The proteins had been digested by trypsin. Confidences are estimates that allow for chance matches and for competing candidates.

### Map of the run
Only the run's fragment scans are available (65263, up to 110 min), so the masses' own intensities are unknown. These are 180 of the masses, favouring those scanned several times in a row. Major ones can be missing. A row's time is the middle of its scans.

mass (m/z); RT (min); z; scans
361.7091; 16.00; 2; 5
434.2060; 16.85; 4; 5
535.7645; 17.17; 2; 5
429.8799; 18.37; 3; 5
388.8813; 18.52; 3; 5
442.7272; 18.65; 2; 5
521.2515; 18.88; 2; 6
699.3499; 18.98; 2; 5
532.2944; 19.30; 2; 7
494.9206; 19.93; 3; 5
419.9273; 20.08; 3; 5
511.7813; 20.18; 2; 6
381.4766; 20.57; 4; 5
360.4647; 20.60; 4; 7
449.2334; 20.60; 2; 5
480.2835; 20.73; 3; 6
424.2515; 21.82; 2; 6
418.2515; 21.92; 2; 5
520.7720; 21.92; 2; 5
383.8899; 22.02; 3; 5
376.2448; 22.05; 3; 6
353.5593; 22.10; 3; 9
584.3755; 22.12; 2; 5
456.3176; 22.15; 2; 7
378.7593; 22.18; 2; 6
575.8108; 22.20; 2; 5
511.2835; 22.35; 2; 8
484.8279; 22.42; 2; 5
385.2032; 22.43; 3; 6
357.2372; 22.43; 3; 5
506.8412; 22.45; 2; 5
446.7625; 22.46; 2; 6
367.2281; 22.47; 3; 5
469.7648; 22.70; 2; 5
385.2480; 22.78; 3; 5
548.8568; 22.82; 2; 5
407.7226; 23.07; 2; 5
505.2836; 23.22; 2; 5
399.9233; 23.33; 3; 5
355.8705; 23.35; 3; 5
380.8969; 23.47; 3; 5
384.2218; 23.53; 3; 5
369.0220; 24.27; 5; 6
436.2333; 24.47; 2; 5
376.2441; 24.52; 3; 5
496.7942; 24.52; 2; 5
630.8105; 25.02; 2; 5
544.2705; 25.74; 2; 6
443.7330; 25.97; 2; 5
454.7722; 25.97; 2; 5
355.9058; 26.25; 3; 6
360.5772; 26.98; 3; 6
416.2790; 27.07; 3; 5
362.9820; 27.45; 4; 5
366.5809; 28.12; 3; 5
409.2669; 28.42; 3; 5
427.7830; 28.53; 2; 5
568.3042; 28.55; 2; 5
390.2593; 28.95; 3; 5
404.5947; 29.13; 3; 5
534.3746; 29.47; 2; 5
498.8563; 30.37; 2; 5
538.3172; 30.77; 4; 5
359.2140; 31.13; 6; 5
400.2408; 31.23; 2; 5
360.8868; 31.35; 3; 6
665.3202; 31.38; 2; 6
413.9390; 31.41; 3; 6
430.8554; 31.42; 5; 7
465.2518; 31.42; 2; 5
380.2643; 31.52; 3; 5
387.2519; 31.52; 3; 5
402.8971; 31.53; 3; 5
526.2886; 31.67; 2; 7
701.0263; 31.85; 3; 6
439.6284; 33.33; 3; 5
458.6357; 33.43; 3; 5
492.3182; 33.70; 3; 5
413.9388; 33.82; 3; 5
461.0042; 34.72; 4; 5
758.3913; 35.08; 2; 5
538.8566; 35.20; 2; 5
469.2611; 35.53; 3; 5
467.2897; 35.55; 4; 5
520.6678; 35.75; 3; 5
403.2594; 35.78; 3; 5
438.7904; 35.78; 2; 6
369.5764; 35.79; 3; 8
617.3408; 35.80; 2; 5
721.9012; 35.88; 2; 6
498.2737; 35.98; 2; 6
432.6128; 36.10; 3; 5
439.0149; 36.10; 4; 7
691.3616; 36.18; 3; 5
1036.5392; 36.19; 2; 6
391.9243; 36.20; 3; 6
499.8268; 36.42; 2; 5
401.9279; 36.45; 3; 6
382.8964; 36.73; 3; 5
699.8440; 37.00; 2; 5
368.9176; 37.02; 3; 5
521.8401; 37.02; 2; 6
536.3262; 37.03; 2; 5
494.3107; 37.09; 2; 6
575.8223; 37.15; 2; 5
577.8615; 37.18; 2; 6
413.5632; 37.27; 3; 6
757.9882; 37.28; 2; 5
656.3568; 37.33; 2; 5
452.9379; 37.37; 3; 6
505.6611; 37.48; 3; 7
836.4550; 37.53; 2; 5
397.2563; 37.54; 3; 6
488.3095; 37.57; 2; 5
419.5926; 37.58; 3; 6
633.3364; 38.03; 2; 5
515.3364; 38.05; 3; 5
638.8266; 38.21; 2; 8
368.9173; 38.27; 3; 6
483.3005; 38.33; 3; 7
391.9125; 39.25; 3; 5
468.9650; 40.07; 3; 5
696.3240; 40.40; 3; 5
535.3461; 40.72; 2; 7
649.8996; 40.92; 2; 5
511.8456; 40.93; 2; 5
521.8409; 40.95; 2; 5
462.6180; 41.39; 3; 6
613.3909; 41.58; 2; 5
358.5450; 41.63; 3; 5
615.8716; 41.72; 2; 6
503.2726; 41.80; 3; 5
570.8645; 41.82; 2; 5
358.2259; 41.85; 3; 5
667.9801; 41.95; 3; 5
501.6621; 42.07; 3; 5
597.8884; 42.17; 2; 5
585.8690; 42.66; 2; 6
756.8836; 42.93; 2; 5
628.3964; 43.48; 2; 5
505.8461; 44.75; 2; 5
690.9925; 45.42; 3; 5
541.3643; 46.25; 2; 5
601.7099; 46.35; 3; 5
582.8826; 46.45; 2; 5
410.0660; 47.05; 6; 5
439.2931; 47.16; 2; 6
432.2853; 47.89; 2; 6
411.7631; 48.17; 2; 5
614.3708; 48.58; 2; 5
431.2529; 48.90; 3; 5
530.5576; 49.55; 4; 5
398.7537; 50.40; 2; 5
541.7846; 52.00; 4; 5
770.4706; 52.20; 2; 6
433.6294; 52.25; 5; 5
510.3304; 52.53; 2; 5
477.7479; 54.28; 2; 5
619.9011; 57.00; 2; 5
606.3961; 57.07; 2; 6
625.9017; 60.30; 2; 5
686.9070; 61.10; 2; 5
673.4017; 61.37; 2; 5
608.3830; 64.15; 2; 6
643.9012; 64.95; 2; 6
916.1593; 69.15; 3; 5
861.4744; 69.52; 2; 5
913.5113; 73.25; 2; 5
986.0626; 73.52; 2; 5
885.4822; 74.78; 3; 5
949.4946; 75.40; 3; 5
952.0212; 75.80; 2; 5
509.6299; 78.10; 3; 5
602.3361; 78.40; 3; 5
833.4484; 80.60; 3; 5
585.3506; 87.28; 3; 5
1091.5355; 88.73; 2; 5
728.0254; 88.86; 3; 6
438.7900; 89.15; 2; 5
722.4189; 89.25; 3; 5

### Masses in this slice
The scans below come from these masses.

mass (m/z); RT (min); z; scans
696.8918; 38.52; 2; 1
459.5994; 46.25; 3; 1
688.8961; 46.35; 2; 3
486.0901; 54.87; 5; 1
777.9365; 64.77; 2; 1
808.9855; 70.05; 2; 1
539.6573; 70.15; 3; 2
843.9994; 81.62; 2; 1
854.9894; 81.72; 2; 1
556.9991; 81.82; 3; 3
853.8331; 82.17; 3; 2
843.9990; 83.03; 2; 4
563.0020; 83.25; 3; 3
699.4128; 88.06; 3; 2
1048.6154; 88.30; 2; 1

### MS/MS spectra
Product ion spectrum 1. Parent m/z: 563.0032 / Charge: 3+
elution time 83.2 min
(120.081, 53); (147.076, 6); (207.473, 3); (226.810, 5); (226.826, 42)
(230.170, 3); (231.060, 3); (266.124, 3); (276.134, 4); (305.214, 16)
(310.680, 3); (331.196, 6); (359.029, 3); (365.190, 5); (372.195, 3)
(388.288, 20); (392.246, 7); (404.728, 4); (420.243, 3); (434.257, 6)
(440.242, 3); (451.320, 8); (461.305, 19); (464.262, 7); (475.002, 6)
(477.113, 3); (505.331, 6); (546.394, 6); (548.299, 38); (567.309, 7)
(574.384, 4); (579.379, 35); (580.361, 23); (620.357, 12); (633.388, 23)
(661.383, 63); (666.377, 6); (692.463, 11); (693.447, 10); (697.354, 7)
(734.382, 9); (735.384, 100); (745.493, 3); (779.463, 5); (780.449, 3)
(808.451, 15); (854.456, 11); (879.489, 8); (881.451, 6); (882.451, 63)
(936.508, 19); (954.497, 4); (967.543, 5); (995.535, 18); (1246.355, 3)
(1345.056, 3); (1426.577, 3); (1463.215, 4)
Hits:
1. (tmtpro)-SLDDFLIK(tmtpro)Q - confident, 99%
Fragment ions: [(120.081, "Imm-F"), (147.076, "y1"), (231.060, "internal-DD"), (305.214, "intact tag"), (392.246, "b1"), (505.331, "b2"), (546.394, "internal-IK(tmtpro)"), (579.379, "y2"), (620.357, "b3"), (692.463, "y3"), (735.384, "b4"), (854.456, "a5"), (882.451, "b5"), (967.543, "a6"), (995.535, "b6")]

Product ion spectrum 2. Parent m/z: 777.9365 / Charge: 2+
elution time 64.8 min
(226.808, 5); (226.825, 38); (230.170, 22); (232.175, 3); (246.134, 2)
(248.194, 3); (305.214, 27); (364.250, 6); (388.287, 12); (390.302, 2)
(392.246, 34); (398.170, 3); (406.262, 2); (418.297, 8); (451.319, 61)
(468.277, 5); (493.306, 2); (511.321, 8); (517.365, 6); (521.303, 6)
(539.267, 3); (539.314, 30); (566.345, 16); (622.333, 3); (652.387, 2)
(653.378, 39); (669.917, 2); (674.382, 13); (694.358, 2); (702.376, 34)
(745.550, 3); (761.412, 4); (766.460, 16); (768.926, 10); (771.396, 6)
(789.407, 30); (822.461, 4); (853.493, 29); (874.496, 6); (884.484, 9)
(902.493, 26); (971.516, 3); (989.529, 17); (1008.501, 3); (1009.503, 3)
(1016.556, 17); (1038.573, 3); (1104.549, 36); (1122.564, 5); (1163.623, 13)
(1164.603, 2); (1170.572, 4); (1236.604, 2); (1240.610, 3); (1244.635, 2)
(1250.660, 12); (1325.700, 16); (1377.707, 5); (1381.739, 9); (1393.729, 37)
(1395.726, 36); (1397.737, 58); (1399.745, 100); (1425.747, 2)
Hits:
1. (tmtpro)-SFYSLSDK(tmtpro) - confident, 99%
Fragment ions: [(305.214, "intact tag"), (364.250, "a1"), (392.246, "b1"), (398.170, "internal-FYS"), (451.319, "y1"), (511.321, "a2"), (521.303, "b2-H2O"), (539.314, "b2"), (566.345, "y2"), (653.378, "y3"), (674.382, "a3"), (702.376, "b3"), (761.412, "a4"), (766.460, "y4"), (768.926, "prec-H2O 2+"), (771.396, "b4-H2O"), (789.407, "b4"), (853.493, "y5"), (874.496, "a5"), (884.484, "b5-H2O"), (902.493, "b5"), (971.516, "b6-H2O"), (989.529, "b6"), (1016.556, "y6"), (1104.549, "b7"), (1163.623, "y7")]

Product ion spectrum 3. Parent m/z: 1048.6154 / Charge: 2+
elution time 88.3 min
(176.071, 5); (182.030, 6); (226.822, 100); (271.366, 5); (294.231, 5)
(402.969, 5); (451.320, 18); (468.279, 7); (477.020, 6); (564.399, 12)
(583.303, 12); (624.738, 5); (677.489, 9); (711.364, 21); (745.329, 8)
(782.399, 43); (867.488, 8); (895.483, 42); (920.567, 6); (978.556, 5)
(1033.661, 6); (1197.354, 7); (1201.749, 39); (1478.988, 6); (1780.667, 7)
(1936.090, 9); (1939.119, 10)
Hits:
1. (tmtpro)-YDQAIPALQDILK(tmtpro) - confident, 99%
Fragment ions: [(451.320, "y1"), (468.279, "b1"), (564.399, "y2"), (583.303, "b2"), (677.489, "y3"), (711.364, "b3"), (782.399, "b4"), (867.488, "a5"), (895.483, "b5"), (920.567, "y5"), (1033.661, "y6"), (1201.749, "y8")]

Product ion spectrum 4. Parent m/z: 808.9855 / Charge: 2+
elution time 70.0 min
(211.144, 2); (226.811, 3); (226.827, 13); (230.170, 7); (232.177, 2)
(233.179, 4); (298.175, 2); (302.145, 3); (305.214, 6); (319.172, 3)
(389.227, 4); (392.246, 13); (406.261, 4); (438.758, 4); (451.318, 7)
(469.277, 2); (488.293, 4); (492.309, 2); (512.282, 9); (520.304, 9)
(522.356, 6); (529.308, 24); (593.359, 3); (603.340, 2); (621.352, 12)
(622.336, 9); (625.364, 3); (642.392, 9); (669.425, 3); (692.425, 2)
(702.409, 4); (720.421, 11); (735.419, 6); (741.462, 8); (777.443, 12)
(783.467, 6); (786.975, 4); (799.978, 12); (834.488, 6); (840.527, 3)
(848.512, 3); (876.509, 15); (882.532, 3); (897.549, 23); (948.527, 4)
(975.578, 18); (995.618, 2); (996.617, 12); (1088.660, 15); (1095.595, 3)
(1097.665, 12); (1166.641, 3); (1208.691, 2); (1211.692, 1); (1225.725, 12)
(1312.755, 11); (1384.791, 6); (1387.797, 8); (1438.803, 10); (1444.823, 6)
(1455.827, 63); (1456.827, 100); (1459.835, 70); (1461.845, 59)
Hits:
1. (tmtpro)-SQTVGVVLPLSGR - confident, 99%
Fragment ions: [(298.175, "internal-PLS"), (302.145, "y3-NH3"), (305.214, "intact tag"), (319.172, "y3"), (392.246, "b1"), (492.309, "a2"), (512.282, "y5-NH3"), (520.304, "b2"), (529.308, "y5"), (593.359, "a3"), (603.340, "b3-H2O"), (621.352, "b3"), (625.364, "y6-NH3"), (642.392, "y6"), (692.425, "a4"), (702.409, "b4-H2O"), (720.421, "b4"), (741.462, "y7"), (777.443, "b5"), (799.978, "prec-H2O 2+"), (840.527, "y8"), (848.512, "a6"), (876.509, "b6"), (897.549, "y9"), (975.578, "b7"), (996.617, "y10"), (1088.660, "b8"), (1097.665, "y11"), (1208.691, "y12-NH3"), (1225.725, "y12")]

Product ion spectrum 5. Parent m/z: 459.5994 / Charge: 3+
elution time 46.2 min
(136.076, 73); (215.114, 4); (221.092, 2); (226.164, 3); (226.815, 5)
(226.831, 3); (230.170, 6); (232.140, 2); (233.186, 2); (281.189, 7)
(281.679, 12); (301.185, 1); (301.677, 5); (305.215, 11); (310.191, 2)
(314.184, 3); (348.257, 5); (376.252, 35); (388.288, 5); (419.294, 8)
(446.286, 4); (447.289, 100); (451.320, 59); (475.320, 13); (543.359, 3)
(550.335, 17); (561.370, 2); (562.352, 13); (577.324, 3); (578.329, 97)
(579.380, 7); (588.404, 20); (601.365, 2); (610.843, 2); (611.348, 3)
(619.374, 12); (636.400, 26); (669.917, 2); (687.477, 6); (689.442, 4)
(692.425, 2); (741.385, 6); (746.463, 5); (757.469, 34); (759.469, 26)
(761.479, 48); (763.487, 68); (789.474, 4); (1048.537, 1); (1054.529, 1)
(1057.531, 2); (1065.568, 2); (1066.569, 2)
Hits:
1. (tmtpro)-AAMYGQK(tmtpro) - confident, 98%
Fragment ions: [(136.076, "Imm-Y"), (221.092, "internal-YG"), (226.164, "y1 2+"), (281.679, "y2-NH3 2+"), (305.215, "intact tag"), (310.191, "y3-NH3 2+"), (348.257, "a1"), (376.252, "b1"), (419.294, "a2"), (447.289, "b2"), (451.320, "y1"), (550.335, "a3"), (561.370, "y2-H2O"), (562.352, "y2-NH3"), (578.329, "b3"), (579.380, "y2"), (619.374, "y3-NH3"), (636.400, "y3")]

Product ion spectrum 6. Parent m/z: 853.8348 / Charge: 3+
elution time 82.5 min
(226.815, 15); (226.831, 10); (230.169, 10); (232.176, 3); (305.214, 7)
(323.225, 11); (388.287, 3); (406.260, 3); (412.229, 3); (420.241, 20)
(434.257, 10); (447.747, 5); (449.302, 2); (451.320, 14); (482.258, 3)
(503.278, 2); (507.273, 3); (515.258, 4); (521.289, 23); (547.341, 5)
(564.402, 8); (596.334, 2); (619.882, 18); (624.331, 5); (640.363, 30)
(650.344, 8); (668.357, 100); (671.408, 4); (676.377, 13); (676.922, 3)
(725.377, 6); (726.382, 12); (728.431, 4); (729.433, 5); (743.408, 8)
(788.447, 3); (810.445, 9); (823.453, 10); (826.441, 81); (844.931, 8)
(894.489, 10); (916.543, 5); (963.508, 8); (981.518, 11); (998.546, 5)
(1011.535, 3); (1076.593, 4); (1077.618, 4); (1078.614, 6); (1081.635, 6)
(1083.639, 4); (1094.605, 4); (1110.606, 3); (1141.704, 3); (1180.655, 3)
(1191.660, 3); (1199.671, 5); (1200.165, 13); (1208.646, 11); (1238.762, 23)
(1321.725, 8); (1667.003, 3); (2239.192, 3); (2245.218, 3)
Hits:
1. (tmtpro)-TDITK(tmtpro)AWEQSNLLK(tmtpro) - tentative, 55%
Fragment ions: [(305.214, "intact tag"), (406.260, "b1"), (451.320, "y1"), (503.278, "b2-H2O"), (521.289, "b2"), (564.402, "y2"), (619.882, "b6 2+"), (998.546, "b12 2+"), (1077.618, "y13 2+"), (1238.762, "b6"), (1321.725, "y8")]

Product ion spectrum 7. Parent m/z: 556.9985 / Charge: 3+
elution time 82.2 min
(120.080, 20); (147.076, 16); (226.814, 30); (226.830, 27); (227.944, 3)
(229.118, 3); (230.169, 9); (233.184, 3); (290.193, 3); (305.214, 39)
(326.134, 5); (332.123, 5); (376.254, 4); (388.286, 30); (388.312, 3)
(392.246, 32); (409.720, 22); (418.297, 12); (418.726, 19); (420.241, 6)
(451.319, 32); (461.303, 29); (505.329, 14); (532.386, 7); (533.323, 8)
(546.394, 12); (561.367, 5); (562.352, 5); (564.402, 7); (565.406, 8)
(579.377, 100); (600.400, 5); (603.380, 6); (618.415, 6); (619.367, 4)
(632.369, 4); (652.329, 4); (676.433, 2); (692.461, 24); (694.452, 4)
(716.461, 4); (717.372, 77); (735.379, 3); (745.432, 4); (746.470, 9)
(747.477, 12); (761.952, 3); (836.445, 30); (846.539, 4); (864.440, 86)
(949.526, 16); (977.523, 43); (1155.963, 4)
Hits:
1. (tmtpro)-SLD(-h2o)DFLIK(tmtpro)Q - tentative, 45%
2. (tmtpro)-SLDD(-h2o)FLIK(tmtpro)Q - tentative, 45%
Fragment ions for the first candidate: [(120.080, "Imm-F"), (147.076, "y1"), (290.193, "y2 2+"), (305.214, "intact tag"), (326.134, "internal-LD(-h2o)D"), (392.246, "b1"), (505.329, "b2"), (546.394, "internal-IK(tmtpro)"), (561.367, "y2-H2O"), (562.352, "y2-NH3"), (579.377, "y2"), (692.461, "y3"), (717.372, "b4"), (761.952, "b8 2+"), (836.445, "a5"), (864.440, "b5"), (949.526, "a6"), (977.523, "b6")]

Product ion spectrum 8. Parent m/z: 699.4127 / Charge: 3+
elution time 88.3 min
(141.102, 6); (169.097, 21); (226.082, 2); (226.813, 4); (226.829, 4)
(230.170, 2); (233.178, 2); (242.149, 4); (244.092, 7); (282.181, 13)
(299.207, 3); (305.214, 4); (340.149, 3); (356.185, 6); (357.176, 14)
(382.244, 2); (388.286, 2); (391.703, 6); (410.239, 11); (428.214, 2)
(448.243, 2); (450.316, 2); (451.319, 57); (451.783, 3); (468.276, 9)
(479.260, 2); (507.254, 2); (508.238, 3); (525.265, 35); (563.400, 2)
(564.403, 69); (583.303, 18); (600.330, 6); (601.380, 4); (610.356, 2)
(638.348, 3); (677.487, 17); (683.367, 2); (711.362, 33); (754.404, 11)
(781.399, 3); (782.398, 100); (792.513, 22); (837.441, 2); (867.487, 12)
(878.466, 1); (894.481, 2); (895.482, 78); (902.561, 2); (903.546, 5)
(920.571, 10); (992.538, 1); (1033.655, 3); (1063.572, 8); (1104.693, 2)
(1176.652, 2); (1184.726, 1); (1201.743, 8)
The same neutral mass as scan 3, in a different charge state and at about the same time. The peaks in common include that scan's b4, b5, y1, y2, y3, y5, y6 and y8.
Hits:
1. (tmtpro)-YDQAIPALQDILK(tmtpro) - confident, 99%
Fragment ions: [(141.102, "internal-PA-CO"), (169.097, "internal-PA"), (242.149, "internal-LQ"), (244.092, "internal-DQ"), (282.181, "internal-AIP"), (305.214, "intact tag"), (357.176, "internal-LQD"), (410.239, "internal-QAIP"), (428.214, "internal-DQAI"), (451.319, "y1"), (451.783, "y5-H2O 2+"), (468.276, "b1"), (525.265, "internal-PALQD"), (564.403, "y2"), (583.303, "b2"), (601.380, "y8 2+"), (638.348, "internal-PALQDI"), (677.487, "y3"), (683.367, "a3"), (711.362, "b3"), (754.404, "a4"), (782.398, "b4"), (792.513, "y4"), (867.487, "a5"), (895.482, "b5"), (902.561, "y5-H2O"), (903.546, "y5-NH3"), (920.571, "y5"), (992.538, "b6"), (1033.655, "y6"), (1063.572, "b7"), (1104.693, "y7"), (1176.652, "b8"), (1184.726, "y8-NH3"), (1201.743, "y8")]

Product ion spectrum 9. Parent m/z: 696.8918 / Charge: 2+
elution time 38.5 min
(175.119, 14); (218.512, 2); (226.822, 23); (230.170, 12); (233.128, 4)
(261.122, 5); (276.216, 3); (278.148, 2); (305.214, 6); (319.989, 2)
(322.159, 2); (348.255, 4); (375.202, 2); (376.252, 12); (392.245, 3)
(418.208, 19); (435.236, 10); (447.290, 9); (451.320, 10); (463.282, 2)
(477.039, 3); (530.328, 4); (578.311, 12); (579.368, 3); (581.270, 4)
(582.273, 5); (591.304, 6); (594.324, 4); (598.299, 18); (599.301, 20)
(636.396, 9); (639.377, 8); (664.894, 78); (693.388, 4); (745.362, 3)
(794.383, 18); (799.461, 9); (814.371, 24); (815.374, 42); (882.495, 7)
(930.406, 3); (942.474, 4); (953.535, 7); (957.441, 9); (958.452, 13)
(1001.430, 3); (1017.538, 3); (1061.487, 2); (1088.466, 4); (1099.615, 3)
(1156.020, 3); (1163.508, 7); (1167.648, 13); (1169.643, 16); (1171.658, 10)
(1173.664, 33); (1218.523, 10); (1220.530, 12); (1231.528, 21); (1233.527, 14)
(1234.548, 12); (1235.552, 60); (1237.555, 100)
Compared with scan 5, the neutral mass is about 15.99 Da heavier. The peaks in common include that scan's b1, b2, y1 and y3. Shifted by that mass: that scan's b3 to 594.324.
Hits:
1. (tmtpro)-AAM(ox)YGQK(tmtpro) - fairly confident, 90%
Fragment ions: [(305.214, "intact tag"), (348.255, "a1"), (376.252, "b1"), (447.290, "b2"), (451.320, "y1"), (530.328, "b3-CH4SO"), (594.324, "b3"), (636.396, "y3"), (664.894, "prec-CH4SO 2+"), (693.388, "b4-CH4SO"), (799.461, "y4"), (882.495, "y5-CH4SO"), (942.474, "b6"), (953.535, "y6-CH4SO"), (1017.538, "y6")]
Looks chimeric with: (tmtpro)-SADSEYPYR [z=2] - y1 175.119, y3 435.236, b2 463.282, b3 578.311, y4 598.299, b5 794.383, y6 814.371

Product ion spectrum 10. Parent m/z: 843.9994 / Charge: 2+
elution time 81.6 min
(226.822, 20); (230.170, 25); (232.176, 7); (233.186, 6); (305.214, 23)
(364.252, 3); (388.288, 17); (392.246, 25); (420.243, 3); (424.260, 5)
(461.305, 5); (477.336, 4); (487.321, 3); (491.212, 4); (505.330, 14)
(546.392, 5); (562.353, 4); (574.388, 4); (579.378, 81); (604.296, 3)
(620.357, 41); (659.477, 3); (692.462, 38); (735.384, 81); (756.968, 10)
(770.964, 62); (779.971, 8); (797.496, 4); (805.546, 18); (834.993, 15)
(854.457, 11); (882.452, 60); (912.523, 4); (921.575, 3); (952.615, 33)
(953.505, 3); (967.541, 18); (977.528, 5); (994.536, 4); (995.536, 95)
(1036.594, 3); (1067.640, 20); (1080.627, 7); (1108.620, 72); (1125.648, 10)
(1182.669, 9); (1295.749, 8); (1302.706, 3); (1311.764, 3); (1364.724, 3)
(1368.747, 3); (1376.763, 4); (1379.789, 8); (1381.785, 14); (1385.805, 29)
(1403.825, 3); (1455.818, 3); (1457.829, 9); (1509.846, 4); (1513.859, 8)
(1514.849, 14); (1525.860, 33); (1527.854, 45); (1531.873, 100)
The same neutral mass as scan 1, in a different charge state, but 2 min earlier. Recurring here: that scan's b1, b2, b3, b4, b5, b6, y2 and y3.
Hits:
1. (tmtpro)-SLDDFLIK(tmtpro)Q - confident, 99%
Fragment ions: [(305.214, "intact tag"), (364.252, "a1"), (392.246, "b1"), (477.336, "a2"), (487.321, "b2-H2O"), (491.212, "internal-LDDF"), (505.330, "b2"), (546.392, "internal-IK(tmtpro)"), (562.353, "y2-NH3"), (579.378, "y2"), (620.357, "b3"), (659.477, "internal-LIK(tmtpro)"), (692.462, "y3"), (735.384, "b4"), (770.964, "b8 2+"), (805.546, "y4"), (834.993, "prec-H2O 2+"), (854.457, "a5"), (882.452, "b5"), (952.615, "y5"), (967.541, "a6"), (977.528, "b6-H2O"), (995.536, "b6"), (1067.640, "y6"), (1080.627, "a7"), (1108.620, "b7"), (1182.669, "y7"), (1295.749, "y8")]

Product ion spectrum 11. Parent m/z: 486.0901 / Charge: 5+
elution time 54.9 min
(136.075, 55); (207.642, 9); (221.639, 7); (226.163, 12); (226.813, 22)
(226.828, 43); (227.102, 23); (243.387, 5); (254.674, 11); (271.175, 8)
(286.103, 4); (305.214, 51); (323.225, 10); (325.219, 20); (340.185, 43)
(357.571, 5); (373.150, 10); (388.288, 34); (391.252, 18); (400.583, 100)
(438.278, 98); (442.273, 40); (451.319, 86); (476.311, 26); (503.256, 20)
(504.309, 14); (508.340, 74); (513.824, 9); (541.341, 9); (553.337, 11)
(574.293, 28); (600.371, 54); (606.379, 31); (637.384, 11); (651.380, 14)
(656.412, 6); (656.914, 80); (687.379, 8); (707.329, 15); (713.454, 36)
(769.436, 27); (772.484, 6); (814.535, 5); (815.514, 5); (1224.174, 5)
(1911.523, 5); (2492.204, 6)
Hits:
1. (tmtpro)-HVK(tmtpro)PELIYSNEGK(tmtpro) - confident, 99%
Fragment ions: [(136.075, "Imm-Y"), (221.639, "b1 2+"), (226.163, "y1 2+"), (227.102, "internal-PE"), (254.674, "y2 2+"), (271.175, "b2 2+"), (305.214, "intact tag"), (325.219, "b3 3+"), (340.185, "internal-PEL"), (357.571, "b4 3+"), (400.583, "b5 3+"), (438.278, "b6 3+"), (442.273, "b1"), (451.319, "y1"), (508.340, "y2"), (541.341, "b2"), (600.371, "b5 2+"), (637.384, "y3"), (656.914, "b6 2+"), (713.454, "b7 2+"), (772.484, "internal-K(tmtpro)PEL")]

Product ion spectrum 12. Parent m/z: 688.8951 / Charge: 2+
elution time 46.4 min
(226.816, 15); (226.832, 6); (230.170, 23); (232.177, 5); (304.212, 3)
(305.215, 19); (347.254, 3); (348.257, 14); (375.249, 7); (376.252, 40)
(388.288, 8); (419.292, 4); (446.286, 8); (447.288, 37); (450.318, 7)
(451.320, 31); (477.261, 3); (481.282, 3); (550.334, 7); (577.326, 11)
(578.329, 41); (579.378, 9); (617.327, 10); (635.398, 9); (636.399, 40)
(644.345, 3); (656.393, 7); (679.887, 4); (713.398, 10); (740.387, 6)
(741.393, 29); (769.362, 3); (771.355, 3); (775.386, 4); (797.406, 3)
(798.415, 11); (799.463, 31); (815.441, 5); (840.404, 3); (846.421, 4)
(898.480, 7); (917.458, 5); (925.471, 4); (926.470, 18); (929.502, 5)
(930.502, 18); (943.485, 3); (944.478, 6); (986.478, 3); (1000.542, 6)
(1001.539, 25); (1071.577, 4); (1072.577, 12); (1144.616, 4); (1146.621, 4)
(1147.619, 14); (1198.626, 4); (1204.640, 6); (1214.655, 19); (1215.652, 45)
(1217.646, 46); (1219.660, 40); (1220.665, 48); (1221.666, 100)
Same neutral mass as scan 5, at another charge and at about the same time. Recurring here: scan 5's b1, b2, b3, y1, y2 and y3.
Hits:
1. (tmtpro)-AAMYGQK(tmtpro) - confident, 99%
Fragment ions: [(305.215, "intact tag"), (348.257, "a1"), (376.252, "b1"), (419.292, "a2"), (447.288, "b2"), (451.320, "y1"), (550.334, "a3"), (578.329, "b3"), (579.378, "y2"), (636.399, "y3"), (679.887, "prec-H2O 2+"), (713.398, "a4"), (741.393, "b4"), (798.415, "b5"), (799.463, "y4"), (898.480, "a6"), (926.470, "b6"), (930.502, "y5"), (1001.539, "y6")]

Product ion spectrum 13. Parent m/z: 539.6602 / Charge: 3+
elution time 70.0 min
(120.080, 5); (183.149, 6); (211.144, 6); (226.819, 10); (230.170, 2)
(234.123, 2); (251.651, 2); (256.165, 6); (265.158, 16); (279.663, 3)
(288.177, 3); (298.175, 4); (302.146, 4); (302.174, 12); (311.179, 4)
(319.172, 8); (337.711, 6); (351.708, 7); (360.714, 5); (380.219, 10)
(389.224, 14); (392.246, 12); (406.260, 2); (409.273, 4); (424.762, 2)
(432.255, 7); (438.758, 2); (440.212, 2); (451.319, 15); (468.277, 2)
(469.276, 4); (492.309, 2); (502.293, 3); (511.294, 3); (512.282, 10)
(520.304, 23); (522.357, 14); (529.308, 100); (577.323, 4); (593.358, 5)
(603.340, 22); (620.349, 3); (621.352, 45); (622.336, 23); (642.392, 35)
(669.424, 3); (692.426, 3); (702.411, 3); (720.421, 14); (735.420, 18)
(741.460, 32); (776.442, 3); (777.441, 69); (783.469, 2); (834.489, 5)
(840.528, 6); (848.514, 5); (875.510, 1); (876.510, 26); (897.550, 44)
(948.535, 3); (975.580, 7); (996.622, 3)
Same neutral mass as scan 4, at another charge and at about the same time. The peaks in common include scan 4's b7, y3, y5, y6, y7, y8, y9 and y10.
Hits:
1. (tmtpro)-SQTVGVVLPLSGR - confident, 99%
Fragment ions: [(183.149, "internal-LP-CO"), (211.144, "internal-LP"), (256.165, "internal-VGV"), (265.158, "y5 2+"), (298.175, "internal-PLS"), (302.146, "y3-NH3"), (319.172, "y3"), (392.246, "b1"), (432.255, "y4"), (492.309, "a2"), (502.293, "b2-H2O"), (511.294, "y5-H2O"), (512.282, "y5-NH3"), (520.304, "b2"), (529.308, "y5"), (593.358, "a3"), (603.340, "b3-H2O"), (621.352, "b3"), (642.392, "y6"), (692.426, "a4"), (702.411, "b4-H2O"), (720.421, "b4"), (741.460, "y7"), (777.441, "b5"), (840.528, "y8"), (848.514, "a6"), (876.510, "b6"), (897.550, "y9"), (975.580, "b7"), (996.622, "y10")]

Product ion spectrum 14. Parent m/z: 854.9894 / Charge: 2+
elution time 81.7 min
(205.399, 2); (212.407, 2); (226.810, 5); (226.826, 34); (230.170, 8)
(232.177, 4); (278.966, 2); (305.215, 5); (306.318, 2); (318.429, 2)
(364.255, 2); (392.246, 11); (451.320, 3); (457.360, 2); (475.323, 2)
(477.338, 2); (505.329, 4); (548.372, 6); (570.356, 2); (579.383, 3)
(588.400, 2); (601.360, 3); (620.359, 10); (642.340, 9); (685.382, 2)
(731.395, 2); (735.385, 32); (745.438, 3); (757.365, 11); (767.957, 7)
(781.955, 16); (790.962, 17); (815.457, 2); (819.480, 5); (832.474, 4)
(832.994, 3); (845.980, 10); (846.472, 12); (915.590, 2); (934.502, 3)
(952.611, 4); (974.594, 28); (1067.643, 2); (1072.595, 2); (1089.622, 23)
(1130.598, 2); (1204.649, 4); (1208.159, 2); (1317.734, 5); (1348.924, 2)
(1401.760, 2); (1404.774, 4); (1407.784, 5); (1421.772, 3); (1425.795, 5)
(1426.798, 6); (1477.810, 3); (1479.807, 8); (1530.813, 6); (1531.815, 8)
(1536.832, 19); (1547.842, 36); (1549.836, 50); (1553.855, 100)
Relative to scan 1, this peptide measures about 21.98 Da heavier. Shared peaks include that scan's b1, b2, b3 and y2. Shifted by that mass: scan 1's b4 to 757.365.
Hits:
1. (tmtpro)-SLDDFLIK(tmtpro)Q, carrying a sodium ion in place of a proton (+21.982 Da) at an undetermined site - fairly confident, 90%
Fragment ions: [(305.215, "intact tag"), (364.255, "a1"), (392.246, "b1"), (477.338, "a2"), (505.329, "b2"), (579.383, "y2"), (620.359, "b3"), (757.365, "b4"), (781.955, "b8 2+"), (845.980, "prec-H2O 2+"), (846.472, "prec-NH3 2+"), (952.611, "y5"), (1072.595, "y6-NH3"), (1089.622, "y6"), (1130.598, "b7"), (1204.649, "y7"), (1317.734, "y8")]

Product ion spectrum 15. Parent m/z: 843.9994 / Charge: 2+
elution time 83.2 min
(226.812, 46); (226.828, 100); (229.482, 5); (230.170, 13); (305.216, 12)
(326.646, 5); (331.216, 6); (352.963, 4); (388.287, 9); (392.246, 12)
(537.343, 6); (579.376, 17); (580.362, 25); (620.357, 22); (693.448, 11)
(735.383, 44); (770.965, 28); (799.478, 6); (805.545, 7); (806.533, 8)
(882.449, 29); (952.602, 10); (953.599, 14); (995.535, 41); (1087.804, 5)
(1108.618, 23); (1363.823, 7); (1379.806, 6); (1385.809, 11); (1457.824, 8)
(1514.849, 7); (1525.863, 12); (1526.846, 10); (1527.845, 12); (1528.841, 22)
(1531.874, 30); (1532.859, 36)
The same precursor as scan 10, but 2 min later. Shared peaks include scan 10's b3, b4, b5, b6, b7, b8 2+, y2 and y4.
Hits:
1. (tmtpro)-SLDDFLIK(tmtpro)Q - confident, 99%
Fragment ions: [(305.216, "intact tag"), (392.246, "b1"), (579.376, "y2"), (620.357, "b3"), (735.383, "b4"), (770.965, "b8 2+"), (805.545, "y4"), (882.449, "b5"), (995.535, "b6"), (1108.618, "b7")]

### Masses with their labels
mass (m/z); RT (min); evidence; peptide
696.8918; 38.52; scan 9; (tmtpro)-AAM(ox)YGQK(tmtpro)
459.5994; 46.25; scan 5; (tmtpro)-AAMYGQK(tmtpro)
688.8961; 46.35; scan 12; (tmtpro)-AAMYGQK(tmtpro)
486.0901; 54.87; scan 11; (tmtpro)-HVK(tmtpro)PELIYSNEGK(tmtpro)
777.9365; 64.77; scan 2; (tmtpro)-SFYSLSDK(tmtpro)
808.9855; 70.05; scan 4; (tmtpro)-SQTVGVVLPLSGR
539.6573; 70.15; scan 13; (tmtpro)-SQTVGVVLPLSGR
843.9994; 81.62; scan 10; (tmtpro)-SLDDFLIK(tmtpro)Q
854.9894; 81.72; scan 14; (tmtpro)-SLDDFLIK(tmtpro)Q plus a sodium ion in place of a proton (+21.982 Da), site not determined
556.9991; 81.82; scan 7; (tmtpro)-SLD(-h2o)DFLIK(tmtpro)Q (site uncertain)
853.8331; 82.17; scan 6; (tmtpro)-TDITK(tmtpro)AWEQSNLLK(tmtpro) (uncertain)
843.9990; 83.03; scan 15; (tmtpro)-SLDDFLIK(tmtpro)Q
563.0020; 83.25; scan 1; (tmtpro)-SLDDFLIK(tmtpro)Q
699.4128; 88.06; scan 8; (tmtpro)-YDQAIPALQDILK(tmtpro)
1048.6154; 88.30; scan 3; (tmtpro)-YDQAIPALQDILK(tmtpro)